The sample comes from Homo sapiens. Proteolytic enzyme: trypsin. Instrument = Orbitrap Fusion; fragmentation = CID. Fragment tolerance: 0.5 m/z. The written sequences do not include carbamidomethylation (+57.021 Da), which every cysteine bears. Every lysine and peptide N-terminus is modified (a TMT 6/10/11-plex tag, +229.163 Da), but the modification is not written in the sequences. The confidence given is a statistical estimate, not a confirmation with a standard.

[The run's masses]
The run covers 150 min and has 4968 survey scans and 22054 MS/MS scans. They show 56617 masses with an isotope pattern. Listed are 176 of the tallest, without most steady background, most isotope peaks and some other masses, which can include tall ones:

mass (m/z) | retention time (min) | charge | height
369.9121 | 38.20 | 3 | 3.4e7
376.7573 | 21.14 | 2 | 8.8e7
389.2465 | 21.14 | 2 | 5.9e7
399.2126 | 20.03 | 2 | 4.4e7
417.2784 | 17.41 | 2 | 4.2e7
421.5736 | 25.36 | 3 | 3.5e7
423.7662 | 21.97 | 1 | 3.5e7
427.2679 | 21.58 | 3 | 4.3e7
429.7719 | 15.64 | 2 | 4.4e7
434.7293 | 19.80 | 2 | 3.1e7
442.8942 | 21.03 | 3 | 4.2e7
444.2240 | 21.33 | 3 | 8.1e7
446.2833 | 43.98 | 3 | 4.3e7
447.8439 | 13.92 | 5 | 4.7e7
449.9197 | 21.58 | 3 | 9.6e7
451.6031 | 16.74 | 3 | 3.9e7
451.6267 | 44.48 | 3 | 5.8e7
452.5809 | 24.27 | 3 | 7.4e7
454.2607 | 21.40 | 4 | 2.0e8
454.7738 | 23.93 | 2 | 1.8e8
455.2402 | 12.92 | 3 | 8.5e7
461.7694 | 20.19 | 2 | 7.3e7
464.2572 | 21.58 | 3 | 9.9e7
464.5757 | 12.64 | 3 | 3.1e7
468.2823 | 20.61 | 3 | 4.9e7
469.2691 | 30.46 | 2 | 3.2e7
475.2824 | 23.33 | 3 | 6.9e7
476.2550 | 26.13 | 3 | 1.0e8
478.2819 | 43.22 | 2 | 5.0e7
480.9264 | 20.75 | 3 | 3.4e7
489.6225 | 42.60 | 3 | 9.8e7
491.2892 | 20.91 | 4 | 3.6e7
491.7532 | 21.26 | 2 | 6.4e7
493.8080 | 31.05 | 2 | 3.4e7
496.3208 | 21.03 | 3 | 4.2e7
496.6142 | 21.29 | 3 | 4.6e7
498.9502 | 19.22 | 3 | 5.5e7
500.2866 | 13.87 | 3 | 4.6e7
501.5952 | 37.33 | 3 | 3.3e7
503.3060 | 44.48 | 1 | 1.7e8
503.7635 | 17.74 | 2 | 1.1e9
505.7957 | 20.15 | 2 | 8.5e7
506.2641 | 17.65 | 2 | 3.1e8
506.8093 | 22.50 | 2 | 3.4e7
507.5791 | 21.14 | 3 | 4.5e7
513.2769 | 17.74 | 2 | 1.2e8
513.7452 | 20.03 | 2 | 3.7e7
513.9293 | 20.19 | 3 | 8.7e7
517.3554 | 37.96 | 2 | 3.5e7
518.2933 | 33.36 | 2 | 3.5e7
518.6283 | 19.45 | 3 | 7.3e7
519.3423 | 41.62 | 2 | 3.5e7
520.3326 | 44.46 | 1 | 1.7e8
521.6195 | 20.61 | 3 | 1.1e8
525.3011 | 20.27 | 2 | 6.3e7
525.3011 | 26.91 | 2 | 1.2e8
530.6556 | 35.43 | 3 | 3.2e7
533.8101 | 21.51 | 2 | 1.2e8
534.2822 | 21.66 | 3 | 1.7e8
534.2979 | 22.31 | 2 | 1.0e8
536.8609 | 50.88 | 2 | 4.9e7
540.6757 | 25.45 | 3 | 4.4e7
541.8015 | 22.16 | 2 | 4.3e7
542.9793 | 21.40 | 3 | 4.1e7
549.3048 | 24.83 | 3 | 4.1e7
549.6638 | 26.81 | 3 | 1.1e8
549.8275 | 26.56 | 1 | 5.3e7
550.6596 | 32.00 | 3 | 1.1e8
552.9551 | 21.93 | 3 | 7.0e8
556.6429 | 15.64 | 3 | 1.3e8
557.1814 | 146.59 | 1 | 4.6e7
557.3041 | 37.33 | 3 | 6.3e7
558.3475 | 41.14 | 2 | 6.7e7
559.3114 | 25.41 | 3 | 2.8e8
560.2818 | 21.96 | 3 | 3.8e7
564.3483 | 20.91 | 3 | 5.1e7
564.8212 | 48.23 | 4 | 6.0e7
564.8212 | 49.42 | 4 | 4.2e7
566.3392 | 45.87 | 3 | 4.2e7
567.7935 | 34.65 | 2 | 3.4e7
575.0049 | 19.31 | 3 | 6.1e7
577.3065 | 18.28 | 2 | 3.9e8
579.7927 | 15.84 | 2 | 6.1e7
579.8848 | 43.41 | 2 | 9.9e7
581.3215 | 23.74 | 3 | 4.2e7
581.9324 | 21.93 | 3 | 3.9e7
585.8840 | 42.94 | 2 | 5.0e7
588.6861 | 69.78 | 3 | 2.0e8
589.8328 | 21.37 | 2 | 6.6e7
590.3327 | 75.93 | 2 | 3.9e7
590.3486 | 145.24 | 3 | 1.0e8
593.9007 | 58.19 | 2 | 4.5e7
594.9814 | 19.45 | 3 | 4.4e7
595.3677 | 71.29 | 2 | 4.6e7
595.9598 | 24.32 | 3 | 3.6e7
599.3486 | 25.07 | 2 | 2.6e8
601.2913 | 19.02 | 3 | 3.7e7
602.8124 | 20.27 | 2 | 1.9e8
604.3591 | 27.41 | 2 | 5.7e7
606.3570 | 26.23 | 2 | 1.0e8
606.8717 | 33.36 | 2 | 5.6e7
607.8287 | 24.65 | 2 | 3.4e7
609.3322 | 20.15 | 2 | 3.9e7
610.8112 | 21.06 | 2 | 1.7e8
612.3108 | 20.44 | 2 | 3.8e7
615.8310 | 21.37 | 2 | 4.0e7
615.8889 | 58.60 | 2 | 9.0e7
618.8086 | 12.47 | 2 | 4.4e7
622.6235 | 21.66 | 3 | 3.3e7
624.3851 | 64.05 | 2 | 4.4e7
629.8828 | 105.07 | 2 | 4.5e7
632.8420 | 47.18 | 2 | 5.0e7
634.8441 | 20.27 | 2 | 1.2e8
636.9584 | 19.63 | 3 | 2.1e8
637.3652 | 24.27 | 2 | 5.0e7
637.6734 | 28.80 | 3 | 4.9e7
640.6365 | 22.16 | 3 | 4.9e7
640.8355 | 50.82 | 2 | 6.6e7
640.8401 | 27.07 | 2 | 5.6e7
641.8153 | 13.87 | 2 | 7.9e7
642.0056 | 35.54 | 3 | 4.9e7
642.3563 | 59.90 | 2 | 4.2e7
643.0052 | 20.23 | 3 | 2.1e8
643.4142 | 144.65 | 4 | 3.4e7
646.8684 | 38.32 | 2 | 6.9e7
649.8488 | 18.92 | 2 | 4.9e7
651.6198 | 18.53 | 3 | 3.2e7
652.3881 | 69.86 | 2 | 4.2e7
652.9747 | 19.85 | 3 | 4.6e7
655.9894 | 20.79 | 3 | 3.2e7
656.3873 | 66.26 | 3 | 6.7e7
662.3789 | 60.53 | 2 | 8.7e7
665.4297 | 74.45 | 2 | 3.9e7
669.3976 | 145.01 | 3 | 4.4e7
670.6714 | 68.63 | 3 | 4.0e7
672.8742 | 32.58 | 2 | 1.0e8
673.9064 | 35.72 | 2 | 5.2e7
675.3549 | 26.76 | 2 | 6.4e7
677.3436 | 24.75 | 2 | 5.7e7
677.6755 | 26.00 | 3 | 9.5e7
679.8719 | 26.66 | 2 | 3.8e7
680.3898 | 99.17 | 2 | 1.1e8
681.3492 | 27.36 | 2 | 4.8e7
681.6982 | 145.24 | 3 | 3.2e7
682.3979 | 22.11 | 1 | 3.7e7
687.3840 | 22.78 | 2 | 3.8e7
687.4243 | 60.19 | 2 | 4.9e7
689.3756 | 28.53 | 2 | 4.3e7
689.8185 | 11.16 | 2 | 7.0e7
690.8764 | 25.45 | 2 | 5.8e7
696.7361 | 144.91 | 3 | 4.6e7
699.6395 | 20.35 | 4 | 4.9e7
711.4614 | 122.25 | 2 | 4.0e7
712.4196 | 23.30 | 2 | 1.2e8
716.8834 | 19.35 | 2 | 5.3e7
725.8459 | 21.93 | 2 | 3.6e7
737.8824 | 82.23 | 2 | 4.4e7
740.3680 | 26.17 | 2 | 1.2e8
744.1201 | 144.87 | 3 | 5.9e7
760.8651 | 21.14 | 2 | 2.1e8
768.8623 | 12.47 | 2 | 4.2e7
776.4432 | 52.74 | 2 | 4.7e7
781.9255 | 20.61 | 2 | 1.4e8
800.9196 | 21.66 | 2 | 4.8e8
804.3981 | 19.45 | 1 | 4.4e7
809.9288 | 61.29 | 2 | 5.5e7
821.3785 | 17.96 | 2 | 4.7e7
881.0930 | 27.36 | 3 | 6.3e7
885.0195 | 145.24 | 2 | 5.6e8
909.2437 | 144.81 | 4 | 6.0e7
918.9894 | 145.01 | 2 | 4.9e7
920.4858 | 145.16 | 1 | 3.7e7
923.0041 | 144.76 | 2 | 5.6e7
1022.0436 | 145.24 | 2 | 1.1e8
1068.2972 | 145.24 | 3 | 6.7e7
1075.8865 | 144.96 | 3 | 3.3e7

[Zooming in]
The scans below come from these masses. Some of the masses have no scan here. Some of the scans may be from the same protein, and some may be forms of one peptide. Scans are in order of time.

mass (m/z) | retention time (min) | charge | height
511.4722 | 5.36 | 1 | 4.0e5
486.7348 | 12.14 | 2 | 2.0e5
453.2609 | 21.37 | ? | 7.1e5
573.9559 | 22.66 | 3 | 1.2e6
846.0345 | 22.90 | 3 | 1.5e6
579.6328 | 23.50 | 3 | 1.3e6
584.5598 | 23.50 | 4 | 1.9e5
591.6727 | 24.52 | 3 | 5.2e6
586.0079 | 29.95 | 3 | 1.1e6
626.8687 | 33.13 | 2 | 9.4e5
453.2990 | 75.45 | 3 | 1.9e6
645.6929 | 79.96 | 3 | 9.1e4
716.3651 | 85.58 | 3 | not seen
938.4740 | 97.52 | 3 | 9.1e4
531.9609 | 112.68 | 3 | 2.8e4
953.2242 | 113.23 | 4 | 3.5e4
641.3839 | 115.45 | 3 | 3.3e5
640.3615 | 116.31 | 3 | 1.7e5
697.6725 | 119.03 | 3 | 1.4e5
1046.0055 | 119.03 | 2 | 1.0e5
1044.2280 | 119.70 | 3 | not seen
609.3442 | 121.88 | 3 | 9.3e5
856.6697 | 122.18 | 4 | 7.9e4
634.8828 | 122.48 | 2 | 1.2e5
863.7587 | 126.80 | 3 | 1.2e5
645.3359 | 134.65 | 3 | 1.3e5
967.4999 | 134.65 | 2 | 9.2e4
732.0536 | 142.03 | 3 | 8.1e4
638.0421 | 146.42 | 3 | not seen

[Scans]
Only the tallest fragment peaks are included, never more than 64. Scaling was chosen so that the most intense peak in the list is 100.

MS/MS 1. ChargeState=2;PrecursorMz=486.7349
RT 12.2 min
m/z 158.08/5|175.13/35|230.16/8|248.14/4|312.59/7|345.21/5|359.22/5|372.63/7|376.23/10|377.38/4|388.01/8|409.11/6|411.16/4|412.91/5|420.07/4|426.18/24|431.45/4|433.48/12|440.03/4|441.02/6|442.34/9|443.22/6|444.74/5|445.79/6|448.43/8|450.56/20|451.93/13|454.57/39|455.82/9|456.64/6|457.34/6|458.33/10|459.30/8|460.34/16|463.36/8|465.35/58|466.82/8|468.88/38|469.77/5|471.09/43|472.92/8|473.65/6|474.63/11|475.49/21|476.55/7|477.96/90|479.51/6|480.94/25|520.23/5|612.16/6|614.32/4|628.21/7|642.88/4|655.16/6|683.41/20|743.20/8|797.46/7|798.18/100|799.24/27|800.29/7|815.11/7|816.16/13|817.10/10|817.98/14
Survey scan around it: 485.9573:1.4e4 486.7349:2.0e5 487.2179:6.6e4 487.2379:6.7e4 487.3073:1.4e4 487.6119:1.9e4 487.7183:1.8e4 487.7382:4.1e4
Peaks accounted for: -
Top hit: no peptide assigned

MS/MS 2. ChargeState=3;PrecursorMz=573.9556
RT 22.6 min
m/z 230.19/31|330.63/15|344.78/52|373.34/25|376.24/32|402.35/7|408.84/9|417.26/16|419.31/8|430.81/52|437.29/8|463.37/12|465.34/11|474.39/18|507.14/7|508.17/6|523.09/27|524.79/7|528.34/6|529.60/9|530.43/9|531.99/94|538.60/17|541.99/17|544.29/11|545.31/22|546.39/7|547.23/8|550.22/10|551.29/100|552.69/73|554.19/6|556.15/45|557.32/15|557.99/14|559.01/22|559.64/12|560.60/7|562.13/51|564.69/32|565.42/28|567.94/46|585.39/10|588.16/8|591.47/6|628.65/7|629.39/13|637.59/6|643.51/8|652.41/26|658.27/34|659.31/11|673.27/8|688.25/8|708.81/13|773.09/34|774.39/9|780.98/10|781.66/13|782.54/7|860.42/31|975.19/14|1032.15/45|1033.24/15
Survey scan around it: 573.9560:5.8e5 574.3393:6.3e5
Peaks accounted for: y(3) +LER 417.26; y(4) +Q 545.31; y(5) +L 658.27; y(10) 2+ 585.39; b(3) +GTY 551.29; b(4) +H 688.25; b(4) 2+ 344.78; b(5) 2+ +G 373.34; b(7) 2+ +DS 474.39; b(8) 2+ +D 531.99; b(9) 2+ +L 588.16; b(10) 2+ +Q 652.41; y(4)-NH3 528.34; b(7)-H2O 2+ 465.34; b(10)-H2O 2+ 643.51; y(7) 2+ or b(6) 2+ 430.81; y(7) or b(6) 860.42; prec-H2O 3+ 567.94; y(4) isotope 546.39; y(5) isotope 659.31
Top hit: GTYHGDSDLQLER (prob. 0.99)

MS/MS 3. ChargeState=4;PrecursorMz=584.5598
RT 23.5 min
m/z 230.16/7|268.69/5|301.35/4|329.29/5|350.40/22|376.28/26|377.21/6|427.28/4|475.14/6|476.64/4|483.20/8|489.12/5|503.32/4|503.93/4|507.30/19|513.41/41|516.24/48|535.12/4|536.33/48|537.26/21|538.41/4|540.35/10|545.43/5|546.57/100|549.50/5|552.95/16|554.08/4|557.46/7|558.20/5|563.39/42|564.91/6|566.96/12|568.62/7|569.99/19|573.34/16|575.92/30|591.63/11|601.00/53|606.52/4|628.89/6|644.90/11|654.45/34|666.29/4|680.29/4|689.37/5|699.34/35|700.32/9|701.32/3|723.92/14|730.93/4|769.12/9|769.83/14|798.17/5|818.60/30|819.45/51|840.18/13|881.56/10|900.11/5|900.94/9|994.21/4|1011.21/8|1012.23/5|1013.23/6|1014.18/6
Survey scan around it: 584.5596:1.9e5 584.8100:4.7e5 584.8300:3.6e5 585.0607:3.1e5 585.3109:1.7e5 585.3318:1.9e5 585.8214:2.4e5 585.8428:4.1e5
Peaks accounted for: y(1) +K 376.28; y(2) +C 536.33; y(2) 2+ 268.69; y(3) +Y 699.34; y(3) 2+ 350.40; y(9) 2+ 628.89; b(3) 2+ +EKH 427.28; b(5) 2+ +PE 540.35; b(9) 2+ 689.37; b(10) 2+ +C 769.83; b(10) 3+ 513.41; b(11) 3+ +V 546.57; b(12) 2+ +Y 900.94; b(12) 3+ 601.00; y(1) isotope 377.21; y(2) isotope 537.26; y(3) isotope 700.32
Top hit: EKHPEPGGSCVYCK (prob. 0.85)

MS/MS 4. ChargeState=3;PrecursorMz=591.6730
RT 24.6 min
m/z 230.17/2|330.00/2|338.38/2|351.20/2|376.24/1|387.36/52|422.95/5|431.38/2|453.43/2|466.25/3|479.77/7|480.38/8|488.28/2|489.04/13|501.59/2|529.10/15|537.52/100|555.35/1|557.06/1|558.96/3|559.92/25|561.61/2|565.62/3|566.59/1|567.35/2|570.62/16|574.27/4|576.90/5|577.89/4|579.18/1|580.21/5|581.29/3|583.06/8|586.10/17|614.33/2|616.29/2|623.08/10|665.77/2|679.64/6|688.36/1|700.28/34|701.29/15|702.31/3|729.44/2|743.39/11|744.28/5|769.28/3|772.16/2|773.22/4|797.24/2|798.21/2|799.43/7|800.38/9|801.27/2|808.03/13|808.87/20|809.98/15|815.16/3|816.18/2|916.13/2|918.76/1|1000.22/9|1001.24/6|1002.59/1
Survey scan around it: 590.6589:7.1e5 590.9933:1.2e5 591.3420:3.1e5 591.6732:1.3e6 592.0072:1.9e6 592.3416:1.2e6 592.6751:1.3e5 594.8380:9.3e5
Peaks accounted for: y(4) 529.10; y(6) +GN 700.28; y(7) +N(deam) 815.16; y(9) +AN 1000.22; b(3) +AKD 773.22; b(3) 2+ 387.36; b(5) 2+ +AN 479.77; b(6) 2+ +N(deam) 537.52; b(7) 2+ +G 565.62; b(8) 2+ +N 623.08; b(10) 2+ +LQ 743.39; b(11) 2+ +L 800.38; y(6) isotope 701.29; y(7) isotope 816.18; y(9) isotope 1001.24
Top hit: AKDANN(deam)GNLQLR (prob. 0.90)

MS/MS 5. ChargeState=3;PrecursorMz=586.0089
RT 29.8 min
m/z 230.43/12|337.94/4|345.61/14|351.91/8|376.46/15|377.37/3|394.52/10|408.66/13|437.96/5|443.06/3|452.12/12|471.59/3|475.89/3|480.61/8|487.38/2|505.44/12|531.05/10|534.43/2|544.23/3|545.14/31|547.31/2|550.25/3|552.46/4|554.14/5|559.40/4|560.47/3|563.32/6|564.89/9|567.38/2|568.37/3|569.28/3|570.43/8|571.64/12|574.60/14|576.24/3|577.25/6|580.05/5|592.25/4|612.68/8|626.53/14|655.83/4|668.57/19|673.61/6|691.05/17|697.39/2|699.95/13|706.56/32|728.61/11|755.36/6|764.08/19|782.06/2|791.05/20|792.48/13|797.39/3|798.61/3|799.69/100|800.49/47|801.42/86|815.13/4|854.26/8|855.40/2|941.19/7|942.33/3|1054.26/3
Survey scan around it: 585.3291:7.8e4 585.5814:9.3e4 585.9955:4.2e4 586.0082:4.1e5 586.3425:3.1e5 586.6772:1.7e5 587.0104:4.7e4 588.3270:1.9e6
Peaks accounted for: y(1) +K 376.46; y(2) +E 505.44; y(3) +Y 668.57; y(8) 2+ 706.56; b(2) 2+ +DK 351.91; b(3) 2+ +L 408.66; b(4) 2+ +S 452.12; b(5) 2+ +G 480.61; b(6) 2+ +E 545.14; b(7) 2+ +Y 626.53; b(8) 2+ +E 691.05; y(1) isotope 377.37
Top hit: DKLSGEYEK (prob. 0.99)

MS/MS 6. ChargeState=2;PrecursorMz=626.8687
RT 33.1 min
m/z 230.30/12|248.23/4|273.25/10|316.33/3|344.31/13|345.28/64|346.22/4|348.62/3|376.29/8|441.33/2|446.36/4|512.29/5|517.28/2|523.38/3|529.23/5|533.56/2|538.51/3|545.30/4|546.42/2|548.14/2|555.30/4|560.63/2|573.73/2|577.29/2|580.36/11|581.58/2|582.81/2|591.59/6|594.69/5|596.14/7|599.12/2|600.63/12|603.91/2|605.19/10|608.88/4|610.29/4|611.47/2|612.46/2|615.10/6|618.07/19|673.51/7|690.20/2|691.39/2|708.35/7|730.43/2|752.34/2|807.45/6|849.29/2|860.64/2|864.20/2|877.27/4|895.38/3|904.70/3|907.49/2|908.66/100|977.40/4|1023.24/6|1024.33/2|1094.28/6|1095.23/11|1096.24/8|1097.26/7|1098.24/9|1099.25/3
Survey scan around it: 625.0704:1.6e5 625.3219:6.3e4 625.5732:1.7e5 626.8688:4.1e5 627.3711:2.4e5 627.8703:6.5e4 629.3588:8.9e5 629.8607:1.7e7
Peaks accounted for: y(1) +K 376.29; y(2) +F 523.38; y(3) +G 580.36; y(4) +Q 708.35; y(5) +V 807.45; y(6) +T 908.66; b(1) +N(deam) 345.28; b(2) +T 446.36; b(3) +V 545.30; b(4) +Q 673.51; b(5) +G 730.43; y(4)-NH3 691.39; prec-H2O 2+ 618.07
Top hit: N(deam)TVQGFK (prob. 0.98)

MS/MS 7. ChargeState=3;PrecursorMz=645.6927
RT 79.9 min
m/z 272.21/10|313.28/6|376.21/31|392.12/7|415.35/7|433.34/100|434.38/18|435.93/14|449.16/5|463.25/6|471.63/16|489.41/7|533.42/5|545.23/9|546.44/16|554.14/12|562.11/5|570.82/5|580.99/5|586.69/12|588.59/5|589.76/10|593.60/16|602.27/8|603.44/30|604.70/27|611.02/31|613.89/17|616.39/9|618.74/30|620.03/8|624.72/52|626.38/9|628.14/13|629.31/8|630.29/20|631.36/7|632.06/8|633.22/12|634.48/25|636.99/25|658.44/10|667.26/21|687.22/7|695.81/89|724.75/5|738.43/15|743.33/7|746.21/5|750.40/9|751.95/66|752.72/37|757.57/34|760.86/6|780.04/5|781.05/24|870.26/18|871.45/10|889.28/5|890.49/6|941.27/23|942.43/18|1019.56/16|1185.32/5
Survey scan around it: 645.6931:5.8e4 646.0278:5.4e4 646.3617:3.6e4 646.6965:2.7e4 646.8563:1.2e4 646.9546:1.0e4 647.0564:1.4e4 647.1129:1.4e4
Peaks accounted for: y(1) +K 376.21; y(2) +G 433.34; y(3) +L 546.44; y(4) +G 603.44; y(5) +M(ox) 750.40; y(8) 2+ +ADE 533.42; y(9) 2+ +L 589.76; b(3) +NNS 545.23; b(5) +VI 757.57; b(6) 2+ +L 435.93; b(7) 2+ +A 471.63; b(9) 2+ +DE 593.60; b(10) 2+ +M(ox) 667.26; b(12) 2+ +GL 751.95; y(2)-H2O 415.35; y(9)-H2O 2+ 580.99; b(4)-H2O 626.38; a(4) 616.39; y(11) 2+ or b(11) 2+ 695.81; y(2) isotope 434.38
Top hit: NNSVILADEM(ox)GLGK (prob. 0.99)

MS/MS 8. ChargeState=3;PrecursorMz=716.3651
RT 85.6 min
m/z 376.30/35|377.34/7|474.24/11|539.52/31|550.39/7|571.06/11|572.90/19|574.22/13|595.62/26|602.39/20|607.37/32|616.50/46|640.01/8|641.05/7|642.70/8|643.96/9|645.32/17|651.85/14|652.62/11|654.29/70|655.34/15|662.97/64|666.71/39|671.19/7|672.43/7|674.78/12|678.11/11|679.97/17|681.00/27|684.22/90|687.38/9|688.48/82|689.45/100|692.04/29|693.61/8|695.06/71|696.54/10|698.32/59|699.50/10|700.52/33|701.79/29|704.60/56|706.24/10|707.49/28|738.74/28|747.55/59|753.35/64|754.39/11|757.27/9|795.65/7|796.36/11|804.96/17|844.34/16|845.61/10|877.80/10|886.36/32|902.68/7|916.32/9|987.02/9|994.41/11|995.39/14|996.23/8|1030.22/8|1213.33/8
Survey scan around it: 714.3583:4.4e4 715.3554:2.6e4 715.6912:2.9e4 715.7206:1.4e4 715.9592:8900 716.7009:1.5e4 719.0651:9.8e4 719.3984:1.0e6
Peaks accounted for: y(1) +K 376.30; y(2) +Y 539.52; y(3) +D 654.29; y(4) +V 753.35; y(5) +Y 916.32; b(4) 700.52; b(5) +G 757.27; b(6) +S 844.34; b(8) 2+ +WN 572.90; b(9) 2+ +S 616.50; b(10) 2+ +Y 698.32; b(11) 2+ +V 747.55; b(12) 2+ +D 804.96; b(13) 2+ +Y 886.36; y(7)-H2O 2+ 550.39; b(9)-H2O 2+ 607.37; a(4) 672.43; y(3) isotope 655.34; y(4) isotope 754.39
Top hit: VQNEGSWNSYVDYK (prob. 0.99)

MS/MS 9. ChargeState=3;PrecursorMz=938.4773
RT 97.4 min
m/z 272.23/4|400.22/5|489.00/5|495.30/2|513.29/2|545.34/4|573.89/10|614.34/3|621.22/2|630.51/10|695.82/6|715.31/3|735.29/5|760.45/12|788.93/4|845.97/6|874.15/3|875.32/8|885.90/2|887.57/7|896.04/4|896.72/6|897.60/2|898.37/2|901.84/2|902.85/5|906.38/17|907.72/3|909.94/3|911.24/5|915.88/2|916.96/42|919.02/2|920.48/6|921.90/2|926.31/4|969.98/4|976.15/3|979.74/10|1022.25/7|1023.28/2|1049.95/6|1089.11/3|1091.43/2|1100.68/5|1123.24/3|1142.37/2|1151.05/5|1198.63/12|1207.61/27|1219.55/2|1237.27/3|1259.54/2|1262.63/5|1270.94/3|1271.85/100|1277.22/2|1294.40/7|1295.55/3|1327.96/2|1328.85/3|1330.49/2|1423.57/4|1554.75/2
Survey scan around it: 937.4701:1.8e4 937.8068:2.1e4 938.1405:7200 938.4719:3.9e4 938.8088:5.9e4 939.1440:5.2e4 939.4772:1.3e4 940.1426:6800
Peaks accounted for: y(2) +PR 272.23; y(3) +Q 400.22; y(4) +L 513.29; y(5) +T 614.34; y(6) +T 715.31; y(7) +C 875.32; y(8) +F 1022.25; y(11) +GNT 1294.40; y(12) +E 1423.57; y(13) +M 1554.75; b(8) 2+ 545.34; b(9) 2+ +G 573.89; b(10) +L 1259.54; b(10) 2+ 630.51; b(11) 2+ +M 695.82; b(12) 2+ +E 760.45; b(13) 2+ +G 788.93; b(14) 2+ +N 845.97; b(16) 2+ +TF 969.98; b(17) 2+ +C 1049.95; b(18) 2+ +T 1100.68; b(20) 2+ +TL 1207.61; b(21) 2+ +Q 1271.85; y(10)-H2O 1219.55; b(20)-H2O 2+ 1198.63; y(8) isotope 1023.28; y(11) isotope 1295.55
Top hit: HQPANAQIGLMEGNTFCTTLQPR (prob. 0.99)

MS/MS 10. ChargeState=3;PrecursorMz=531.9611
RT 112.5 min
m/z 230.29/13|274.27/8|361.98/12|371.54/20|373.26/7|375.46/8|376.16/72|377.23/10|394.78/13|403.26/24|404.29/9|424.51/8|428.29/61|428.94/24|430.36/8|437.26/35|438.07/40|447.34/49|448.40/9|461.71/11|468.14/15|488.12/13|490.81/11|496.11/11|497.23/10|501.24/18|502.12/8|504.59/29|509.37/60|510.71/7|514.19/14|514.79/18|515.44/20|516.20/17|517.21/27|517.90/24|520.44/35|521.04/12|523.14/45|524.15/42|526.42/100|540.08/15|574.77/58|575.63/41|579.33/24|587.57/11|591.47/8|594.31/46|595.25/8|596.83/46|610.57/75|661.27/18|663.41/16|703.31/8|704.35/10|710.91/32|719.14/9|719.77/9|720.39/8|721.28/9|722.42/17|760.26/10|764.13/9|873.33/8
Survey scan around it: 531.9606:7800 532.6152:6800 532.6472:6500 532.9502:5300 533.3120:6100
Peaks accounted for: -
Top hit: no confident match

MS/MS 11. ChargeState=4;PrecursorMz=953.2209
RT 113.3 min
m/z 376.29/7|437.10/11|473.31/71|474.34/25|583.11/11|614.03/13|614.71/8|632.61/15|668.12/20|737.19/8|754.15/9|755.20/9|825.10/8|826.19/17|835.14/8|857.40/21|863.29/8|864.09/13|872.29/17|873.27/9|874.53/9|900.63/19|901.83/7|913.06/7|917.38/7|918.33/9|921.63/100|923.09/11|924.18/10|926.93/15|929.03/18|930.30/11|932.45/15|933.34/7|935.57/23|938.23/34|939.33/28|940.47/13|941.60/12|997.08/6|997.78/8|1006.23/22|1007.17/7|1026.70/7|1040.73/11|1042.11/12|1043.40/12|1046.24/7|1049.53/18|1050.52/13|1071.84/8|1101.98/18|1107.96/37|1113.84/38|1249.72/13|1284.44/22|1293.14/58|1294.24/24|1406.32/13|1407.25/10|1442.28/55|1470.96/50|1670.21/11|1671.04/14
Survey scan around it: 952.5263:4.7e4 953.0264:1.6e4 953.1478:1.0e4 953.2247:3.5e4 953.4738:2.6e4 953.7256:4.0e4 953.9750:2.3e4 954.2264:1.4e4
Peaks accounted for: y(1) +K 376.29; y(2) +P 473.31; y(6) 872.29; y(16) 2+ 900.63; y(19) 2+ +PST 1043.40; y(20) 2+ +G 1071.84; b(5) 825.10; b(6) +L 938.23; b(14) 2+ 863.29; b(17) 2+ +PST 1006.23; b(18) 2+ +S 1049.53; b(17)-H2O 2+ 997.08; y(3)-H2O or b(8) 2+ 583.11; y(2) isotope 474.34; y(6) isotope 873.27
Top hit: HLDMVLPEVASSCGPSTSPSNTSPEAGPSSQPK (prob. 0.90)

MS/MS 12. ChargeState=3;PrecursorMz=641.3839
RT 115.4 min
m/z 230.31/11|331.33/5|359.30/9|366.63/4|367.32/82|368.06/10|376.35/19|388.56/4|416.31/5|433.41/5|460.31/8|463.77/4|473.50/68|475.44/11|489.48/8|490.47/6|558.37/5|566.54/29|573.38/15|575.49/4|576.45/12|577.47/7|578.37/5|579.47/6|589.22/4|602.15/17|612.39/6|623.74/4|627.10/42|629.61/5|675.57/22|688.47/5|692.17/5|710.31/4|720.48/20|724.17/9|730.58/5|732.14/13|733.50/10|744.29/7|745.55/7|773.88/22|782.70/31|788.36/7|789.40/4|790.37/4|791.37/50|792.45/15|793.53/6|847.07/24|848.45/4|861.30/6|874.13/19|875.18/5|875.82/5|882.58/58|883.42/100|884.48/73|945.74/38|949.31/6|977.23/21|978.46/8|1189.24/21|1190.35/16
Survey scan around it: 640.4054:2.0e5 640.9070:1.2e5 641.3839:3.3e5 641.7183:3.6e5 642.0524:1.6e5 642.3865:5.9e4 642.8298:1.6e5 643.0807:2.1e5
Peaks accounted for: y(1) +K 376.35; y(2) +K 733.50; y(2) 2+ 367.32; y(3) +D 848.45; y(4) +P 945.74; y(4) 2+ 473.50; y(5) 2+ +W 566.54; y(6) 2+ +A 602.15; y(7) 2+ +F 675.57; y(8) 2+ +L 732.14; y(9) 2+ +T 782.70; b(2) +ET 460.31; b(3) +L 573.38; b(4) +F 720.48; b(5) +A 791.37; b(6) 2+ +W 489.48; a(1) 331.33; b(1) or y(1)-NH3 359.30; b(5) isotope 792.45
Top hit: ETLFAWPDKK (prob. 0.99)

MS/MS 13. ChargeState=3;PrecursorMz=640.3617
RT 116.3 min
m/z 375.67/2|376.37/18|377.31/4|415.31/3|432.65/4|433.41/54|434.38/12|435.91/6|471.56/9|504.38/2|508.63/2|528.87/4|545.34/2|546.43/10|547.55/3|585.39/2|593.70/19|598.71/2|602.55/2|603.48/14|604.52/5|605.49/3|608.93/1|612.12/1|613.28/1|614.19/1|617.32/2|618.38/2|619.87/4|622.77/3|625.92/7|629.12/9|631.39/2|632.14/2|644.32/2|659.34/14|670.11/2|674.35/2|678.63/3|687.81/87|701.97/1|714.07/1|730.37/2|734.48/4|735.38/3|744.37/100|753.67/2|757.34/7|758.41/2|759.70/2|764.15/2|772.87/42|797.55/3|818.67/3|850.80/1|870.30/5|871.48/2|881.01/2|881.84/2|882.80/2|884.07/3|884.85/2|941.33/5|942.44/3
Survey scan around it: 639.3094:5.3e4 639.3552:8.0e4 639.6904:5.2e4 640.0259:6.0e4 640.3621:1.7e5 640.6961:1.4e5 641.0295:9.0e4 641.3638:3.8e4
Compared with scan 7, the neutral mass is about 15.99 Da lighter. Recurring here: that scan's b(5), b(7) 2+, b(9) 2+, y(1), y(2), y(3) and y(4). Shifted by that mass, divided by the ion's charge: that scan's b(10) 2+ to 659.34, b(12) 2+ to 744.37, y(5) to 734.48.
Peaks accounted for: y(1) +K 376.37; y(2) +G 433.41; y(3) +L 546.43; y(4) +G 603.48; y(5) +M 734.48; b(5) 757.34; b(7) 2+ +LA 471.56; b(9) 2+ +DE 593.70; b(10) 2+ +M 659.34; b(12) 2+ +GL 744.37; b(13) 2+ +G 772.87; y(11) 2+ or b(11) 2+ 687.81; y(1) isotope 377.31; y(2) isotope 434.38; y(3) isotope 547.55; y(4) isotope 604.52; b(5) isotope 758.41
Top hit: NNSVILADEMGLGK (prob. 0.99)

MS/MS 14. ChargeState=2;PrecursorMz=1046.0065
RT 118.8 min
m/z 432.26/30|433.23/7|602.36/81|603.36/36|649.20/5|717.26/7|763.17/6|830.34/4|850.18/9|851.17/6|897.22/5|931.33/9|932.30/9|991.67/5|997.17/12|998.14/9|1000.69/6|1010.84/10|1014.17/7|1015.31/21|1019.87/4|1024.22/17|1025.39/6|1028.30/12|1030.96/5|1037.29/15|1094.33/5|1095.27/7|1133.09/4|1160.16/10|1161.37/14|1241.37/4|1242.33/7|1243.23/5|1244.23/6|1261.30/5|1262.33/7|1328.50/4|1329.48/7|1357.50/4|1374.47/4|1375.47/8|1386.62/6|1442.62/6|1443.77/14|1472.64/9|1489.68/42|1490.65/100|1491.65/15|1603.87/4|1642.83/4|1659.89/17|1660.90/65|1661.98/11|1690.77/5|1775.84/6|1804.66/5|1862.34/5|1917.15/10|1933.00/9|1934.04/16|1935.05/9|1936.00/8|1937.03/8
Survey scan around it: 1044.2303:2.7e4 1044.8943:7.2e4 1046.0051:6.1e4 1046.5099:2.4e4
Peaks accounted for: y(5) 602.36; y(6) +D 717.26; y(8) +TL 931.33; y(11) +SFY 1328.50; y(13) +GG 1442.62; y(15) +GC 1659.89; b(2) +SD 432.26; b(4) +GC 649.20; b(6) +GG 763.17; b(7) +S 850.18; b(11) 1374.47; b(12) +D 1489.68; y(15)-NH3 1642.83; a(15) 1775.84; prec-H2O 2+ 1037.29; b(2) isotope 433.23; y(5) isotope 603.36; b(7) isotope 851.17
Top hit: SDGCGGSFYTLDSLNLR (prob. 0.99)

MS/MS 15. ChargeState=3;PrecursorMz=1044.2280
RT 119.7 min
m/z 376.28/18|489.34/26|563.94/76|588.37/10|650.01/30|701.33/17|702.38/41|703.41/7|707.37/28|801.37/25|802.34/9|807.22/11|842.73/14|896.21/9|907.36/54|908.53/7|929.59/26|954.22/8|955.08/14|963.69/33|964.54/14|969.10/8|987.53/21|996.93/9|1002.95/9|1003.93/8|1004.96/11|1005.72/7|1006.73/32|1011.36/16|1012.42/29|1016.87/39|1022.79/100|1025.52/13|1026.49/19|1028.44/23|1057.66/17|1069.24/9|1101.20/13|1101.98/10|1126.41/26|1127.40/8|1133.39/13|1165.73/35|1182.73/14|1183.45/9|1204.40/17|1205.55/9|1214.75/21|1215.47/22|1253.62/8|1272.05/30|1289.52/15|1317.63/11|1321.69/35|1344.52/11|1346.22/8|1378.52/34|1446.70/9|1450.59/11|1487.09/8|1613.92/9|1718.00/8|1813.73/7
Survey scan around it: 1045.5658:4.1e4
Peaks accounted for: -
Top hit: unassigned

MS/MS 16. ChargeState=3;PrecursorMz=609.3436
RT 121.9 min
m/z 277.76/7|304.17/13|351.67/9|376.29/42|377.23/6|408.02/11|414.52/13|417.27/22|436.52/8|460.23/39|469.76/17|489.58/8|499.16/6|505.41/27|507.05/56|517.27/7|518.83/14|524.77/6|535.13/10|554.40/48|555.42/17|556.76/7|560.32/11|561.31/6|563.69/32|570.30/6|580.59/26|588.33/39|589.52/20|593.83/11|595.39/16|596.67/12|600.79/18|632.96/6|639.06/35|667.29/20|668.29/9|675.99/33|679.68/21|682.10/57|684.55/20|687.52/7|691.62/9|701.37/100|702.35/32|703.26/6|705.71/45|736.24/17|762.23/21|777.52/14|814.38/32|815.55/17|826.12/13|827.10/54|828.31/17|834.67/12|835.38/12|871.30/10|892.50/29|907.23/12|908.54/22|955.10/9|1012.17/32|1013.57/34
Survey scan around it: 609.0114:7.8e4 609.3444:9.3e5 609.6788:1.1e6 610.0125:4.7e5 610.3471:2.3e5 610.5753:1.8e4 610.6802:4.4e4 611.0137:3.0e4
Peaks accounted for: y(2) +ER 304.17; y(3) +I 417.27; y(4) +H 554.40; y(4) 2+ 277.76; y(5) +I 667.29; y(8) 2+ +GQC 507.05; y(9) 2+ +I 563.69; b(3) +SLS 517.27; b(4) +A 588.33; b(5) +L 701.37; b(6) +I 814.38; b(7) +G 871.30; b(7) 2+ 436.52; b(9) 2+ +QC 580.59; b(11) 2+ +IH 705.71; b(12) 2+ +I 762.23; b(3)-H2O 499.16; b(4)-H2O 570.30; a(4) 560.32; y(4) isotope 555.42; b(4) isotope 589.52; y(5) isotope 668.29; b(5) isotope 702.35; b(6) isotope 815.55
Top hit: SLSALIGQCIHIER (prob. 0.99)

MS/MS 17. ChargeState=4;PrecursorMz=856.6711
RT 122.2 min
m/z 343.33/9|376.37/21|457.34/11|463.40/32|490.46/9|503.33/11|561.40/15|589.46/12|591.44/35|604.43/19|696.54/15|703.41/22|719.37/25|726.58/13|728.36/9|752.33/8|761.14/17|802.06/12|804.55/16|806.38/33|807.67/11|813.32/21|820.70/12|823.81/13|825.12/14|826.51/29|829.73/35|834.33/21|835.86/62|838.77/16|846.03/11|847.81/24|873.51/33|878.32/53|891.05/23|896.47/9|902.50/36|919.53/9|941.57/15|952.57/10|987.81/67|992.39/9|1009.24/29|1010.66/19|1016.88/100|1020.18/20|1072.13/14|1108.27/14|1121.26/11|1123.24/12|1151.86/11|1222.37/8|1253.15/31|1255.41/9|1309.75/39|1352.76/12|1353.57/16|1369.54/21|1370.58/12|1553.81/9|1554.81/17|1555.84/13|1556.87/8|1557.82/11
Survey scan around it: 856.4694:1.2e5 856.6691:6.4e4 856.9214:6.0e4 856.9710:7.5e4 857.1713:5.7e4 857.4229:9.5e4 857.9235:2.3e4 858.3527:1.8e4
Peaks accounted for: y(1) +K 376.37; y(2) +S 463.40; y(3) +Q 591.44; y(4) +Q 719.37; y(5) +S 806.38; y(6) +L 919.53; y(8) 2+ +DK 696.54; y(9) 2+ +E 761.14; y(10) 2+ +M 826.51; y(11) 2+ +E 891.05; y(12) 2+ +T 941.57; y(14) 2+ +CT 1072.13; b(1) +I 343.33; b(2) +C 503.33; b(4) +PQ 728.36; b(13) 2+ 952.57; b(14) 2+ +E 1016.88; b(16) 2+ +DK 1253.15; b(17) 2+ +L 1309.75; b(18) 2+ +S 1353.57; b(11)-H2O 2+ 813.32; y(13) 2+ or a(6) 992.39
Top hit: ICPQEYTCCTTEMEDKLSQQSK (prob. 0.99)

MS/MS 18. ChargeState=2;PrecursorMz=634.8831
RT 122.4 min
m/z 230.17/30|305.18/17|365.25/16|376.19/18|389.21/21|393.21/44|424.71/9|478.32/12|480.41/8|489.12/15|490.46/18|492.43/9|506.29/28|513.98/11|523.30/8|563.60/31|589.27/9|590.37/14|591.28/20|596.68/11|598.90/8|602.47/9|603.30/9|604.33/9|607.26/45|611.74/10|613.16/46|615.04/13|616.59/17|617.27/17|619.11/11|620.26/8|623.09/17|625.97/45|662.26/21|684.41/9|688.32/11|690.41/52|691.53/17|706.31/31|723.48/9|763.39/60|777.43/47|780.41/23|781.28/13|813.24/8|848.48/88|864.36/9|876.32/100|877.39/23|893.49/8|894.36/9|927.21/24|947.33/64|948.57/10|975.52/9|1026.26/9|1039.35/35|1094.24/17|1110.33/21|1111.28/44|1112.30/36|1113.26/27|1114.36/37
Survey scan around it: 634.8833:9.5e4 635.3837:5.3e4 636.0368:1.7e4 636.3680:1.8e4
Peaks accounted for: y(4) 492.43; y(5) +A 563.60; y(6) +V 662.26; y(7) +T 763.39; y(8) +L 876.32; b(1) +Y 393.21; b(2) +L 506.29; b(3) +T 607.26; b(4) +V 706.31; b(5) +A 777.43; b(6) +A 848.48; b(7) +V 947.33; y(2)-NH3 305.18; b(3)-H2O 589.27; b(4)-H2O 688.32; a(1) 365.25; a(2) 478.32; prec-H2O 2+ 625.97; y(8) isotope 877.39
Top hit: YLTVAAVFR (prob. 0.99)

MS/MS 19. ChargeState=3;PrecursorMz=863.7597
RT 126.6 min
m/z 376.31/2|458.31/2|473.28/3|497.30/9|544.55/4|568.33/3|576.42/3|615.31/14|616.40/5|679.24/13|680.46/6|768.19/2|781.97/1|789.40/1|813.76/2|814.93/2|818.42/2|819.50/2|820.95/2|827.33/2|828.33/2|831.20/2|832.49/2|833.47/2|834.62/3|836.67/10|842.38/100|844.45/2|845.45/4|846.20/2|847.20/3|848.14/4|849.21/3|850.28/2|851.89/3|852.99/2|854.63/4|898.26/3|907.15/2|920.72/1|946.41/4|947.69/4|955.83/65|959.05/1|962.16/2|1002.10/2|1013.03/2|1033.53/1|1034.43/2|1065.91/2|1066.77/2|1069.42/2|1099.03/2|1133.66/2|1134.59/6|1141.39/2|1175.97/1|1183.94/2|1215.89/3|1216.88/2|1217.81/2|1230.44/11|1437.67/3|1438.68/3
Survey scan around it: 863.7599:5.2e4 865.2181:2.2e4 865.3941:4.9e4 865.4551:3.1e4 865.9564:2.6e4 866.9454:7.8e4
Peaks accounted for: y(5) 679.24; y(7) 2+ +KD 576.42; y(11) 2+ 813.76; y(15) 2+ 1065.91; b(2) +LD 458.31; b(10) 1437.67; b(11) 2+ +K 898.26; b(12) 2+ +D 955.83; y(7)-H2O 1133.66; b(10) isotope 1438.68
Top hit: LDNNFEVNFDKDPMEM(ox)R with an M+1 precursor (prob. 0.60) or LDNNFEVNFDKDPM(ox)EMR with an M+1 precursor (prob. 0.30) or LDNNFEVNFDKDP(ox)MEMR with an M+1 precursor (prob. 0.05)
The doubt is over which residue is modified.

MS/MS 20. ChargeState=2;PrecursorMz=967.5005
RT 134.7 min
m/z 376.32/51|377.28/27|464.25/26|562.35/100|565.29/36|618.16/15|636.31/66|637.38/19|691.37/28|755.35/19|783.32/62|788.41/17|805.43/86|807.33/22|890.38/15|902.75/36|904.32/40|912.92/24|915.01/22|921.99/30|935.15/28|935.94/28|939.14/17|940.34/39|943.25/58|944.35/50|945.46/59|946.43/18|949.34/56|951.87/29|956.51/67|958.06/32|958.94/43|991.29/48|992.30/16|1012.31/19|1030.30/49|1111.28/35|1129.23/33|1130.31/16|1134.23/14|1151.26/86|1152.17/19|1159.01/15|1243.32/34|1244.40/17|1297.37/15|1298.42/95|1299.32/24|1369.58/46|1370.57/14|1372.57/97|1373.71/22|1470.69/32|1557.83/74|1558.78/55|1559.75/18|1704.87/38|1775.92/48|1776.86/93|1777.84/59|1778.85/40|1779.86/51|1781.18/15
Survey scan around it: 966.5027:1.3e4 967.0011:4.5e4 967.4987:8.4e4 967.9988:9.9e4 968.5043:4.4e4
Peaks accounted for: y(1) +K 376.32; y(2) +W 562.35; y(3) +E 691.37; y(4) +N 805.43; y(5) +V 904.32; y(6) +S 991.29; y(7) +C 1151.26; y(8) +F 1298.42; y(9) +A 1369.58; y(10) +T 1470.69; y(11) +S 1557.83; b(2) +FS 464.25; b(3) +T 565.29; b(4) +A 636.31; b(5) +F 783.32; b(6) +C 943.25; b(7) +S 1030.30; b(9) +VN 1243.32; b(10) +E 1372.57; y(4)-NH3 788.41; b(4)-H2O 618.16; b(7)-H2O 1012.31; a(5) 755.35; prec-H2O 2+ 958.06; b(4) isotope 637.38; y(6) isotope 992.30; y(7) isotope 1152.17; b(9) isotope 1244.40; y(8) isotope 1299.32; y(9) isotope 1370.57; b(10) isotope 1373.71; y(11) isotope 1558.78
Top hit: FSTAFCSVNEWK (prob. 0.99)

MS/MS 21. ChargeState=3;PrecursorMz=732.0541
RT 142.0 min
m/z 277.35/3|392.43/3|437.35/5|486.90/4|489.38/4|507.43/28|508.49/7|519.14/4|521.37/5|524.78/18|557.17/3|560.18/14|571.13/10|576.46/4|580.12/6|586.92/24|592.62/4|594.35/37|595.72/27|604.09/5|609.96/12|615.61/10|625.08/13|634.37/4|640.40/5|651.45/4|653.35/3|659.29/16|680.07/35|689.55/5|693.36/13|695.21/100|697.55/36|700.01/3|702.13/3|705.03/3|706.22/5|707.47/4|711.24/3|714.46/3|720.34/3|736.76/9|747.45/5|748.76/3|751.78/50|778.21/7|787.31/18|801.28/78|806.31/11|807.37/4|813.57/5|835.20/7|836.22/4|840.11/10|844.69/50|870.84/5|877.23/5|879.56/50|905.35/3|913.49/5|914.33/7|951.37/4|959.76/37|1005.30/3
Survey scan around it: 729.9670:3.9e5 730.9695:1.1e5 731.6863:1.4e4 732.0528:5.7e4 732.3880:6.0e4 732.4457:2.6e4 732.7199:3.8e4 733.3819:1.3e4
Peaks accounted for: y(5) 594.35; y(6) +V 693.36; y(7) +L 806.31; y(12) 2+ 609.96; b(5) 747.45; b(9) 2+ 560.18; b(10) 2+ +A 595.72; b(11) 2+ +Q 659.29; b(12) 2+ +A 695.21; b(13) 2+ +L 751.78; b(14) 2+ +V 801.28; b(15) 2+ +S 844.69; a(3) or y(4) 507.43; y(7) isotope 807.37
Top hit: GTFLVTQAAAQALVSN(deam)GCR (prob. 0.85)

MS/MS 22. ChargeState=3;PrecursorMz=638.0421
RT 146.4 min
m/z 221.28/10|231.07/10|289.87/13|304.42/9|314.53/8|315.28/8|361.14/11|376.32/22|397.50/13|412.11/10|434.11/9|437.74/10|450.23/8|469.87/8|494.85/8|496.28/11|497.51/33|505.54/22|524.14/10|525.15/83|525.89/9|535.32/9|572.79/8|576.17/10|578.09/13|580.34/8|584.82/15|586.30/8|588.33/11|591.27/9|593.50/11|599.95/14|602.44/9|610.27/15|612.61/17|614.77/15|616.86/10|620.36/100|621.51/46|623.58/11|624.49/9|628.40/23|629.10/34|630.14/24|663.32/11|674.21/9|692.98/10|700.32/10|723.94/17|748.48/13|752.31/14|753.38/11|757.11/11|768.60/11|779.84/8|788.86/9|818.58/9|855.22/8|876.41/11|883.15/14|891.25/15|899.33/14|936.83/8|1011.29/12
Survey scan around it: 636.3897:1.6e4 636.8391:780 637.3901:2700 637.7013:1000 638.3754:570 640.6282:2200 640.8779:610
Peaks accounted for: -
Top hit: unknown

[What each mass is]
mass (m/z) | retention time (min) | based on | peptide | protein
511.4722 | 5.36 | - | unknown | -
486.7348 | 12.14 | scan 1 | unknown | -
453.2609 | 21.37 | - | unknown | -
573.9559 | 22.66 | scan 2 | GTYHGDSDLQLER | TUBB4A (or a close relative)
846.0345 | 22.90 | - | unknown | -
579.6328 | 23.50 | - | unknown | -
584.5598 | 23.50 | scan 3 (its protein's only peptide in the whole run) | EKHPEPGGSCVYCK | ZFHX3 (or a close relative) (rests on one peptide)
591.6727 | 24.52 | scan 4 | AKDANN(deam)GNLQLR | SSB
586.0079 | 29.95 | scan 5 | DKLSGEYEK | HSPA4
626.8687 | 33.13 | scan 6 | N(deam)TVQGFK | HSPA4
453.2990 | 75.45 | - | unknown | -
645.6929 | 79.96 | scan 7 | NNSVILADEM(ox)GLGK | CHD2
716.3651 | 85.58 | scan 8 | VQNEGSWNSYVDYK | SNX11
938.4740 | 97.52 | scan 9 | HQPANAQIGLMEGNTFCTTLQPR | TRRAP
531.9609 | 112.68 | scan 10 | unknown | -
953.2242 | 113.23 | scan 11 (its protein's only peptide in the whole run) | HLDMVLPEVASSCGPSTSPSNTSPEAGPSSQPK | IP6K1 (rests on one peptide)
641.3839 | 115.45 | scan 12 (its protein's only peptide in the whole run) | ETLFAWPDKK | CDO1 (rests on one peptide)
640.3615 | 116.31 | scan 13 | NNSVILADEMGLGK | CHD2
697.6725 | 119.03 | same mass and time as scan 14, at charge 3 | SDGCGGSFYTLDSLNLR | HTT
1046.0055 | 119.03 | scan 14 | SDGCGGSFYTLDSLNLR | HTT
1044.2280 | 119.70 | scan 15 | unknown | -
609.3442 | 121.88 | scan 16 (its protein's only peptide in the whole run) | SLSALIGQCIHIER | PEG10 (rests on one peptide)
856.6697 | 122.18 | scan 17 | ICPQEYTCCTTEMEDKLSQQSK | GPC6
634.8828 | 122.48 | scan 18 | YLTVAAVFR | TUBB4A (or a close relative)
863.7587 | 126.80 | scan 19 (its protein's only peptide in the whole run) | LDNNFEVNFDKDPMEM(ox)R with an M+1 precursor (site uncertain) | VPS13C (rests on one peptide)
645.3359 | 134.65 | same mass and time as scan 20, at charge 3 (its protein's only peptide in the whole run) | FSTAFCSVNEWK | FBXO30 (rests on one peptide)
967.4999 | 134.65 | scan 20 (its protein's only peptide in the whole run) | FSTAFCSVNEWK | FBXO30 (rests on one peptide)
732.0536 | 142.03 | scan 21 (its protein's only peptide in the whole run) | GTFLVTQAAAQALVSN(deam)GCR | HSD17B8 (rests on one peptide)
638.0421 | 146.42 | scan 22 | unknown | -

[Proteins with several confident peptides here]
- Scans 2 and 18: 2 peptides of Tubulin beta-4A chain (TUBB4A, P04350). These scans cover residues 34-46 and 310-318 of its 444 residues. Each could also come from a close relative.
- Scans 5 and 6: 2 peptides of Heat shock 70 kDa protein 4 (HSPA4, P34932). These scans cover residues 62-68 and 630-638 of its 840 residues.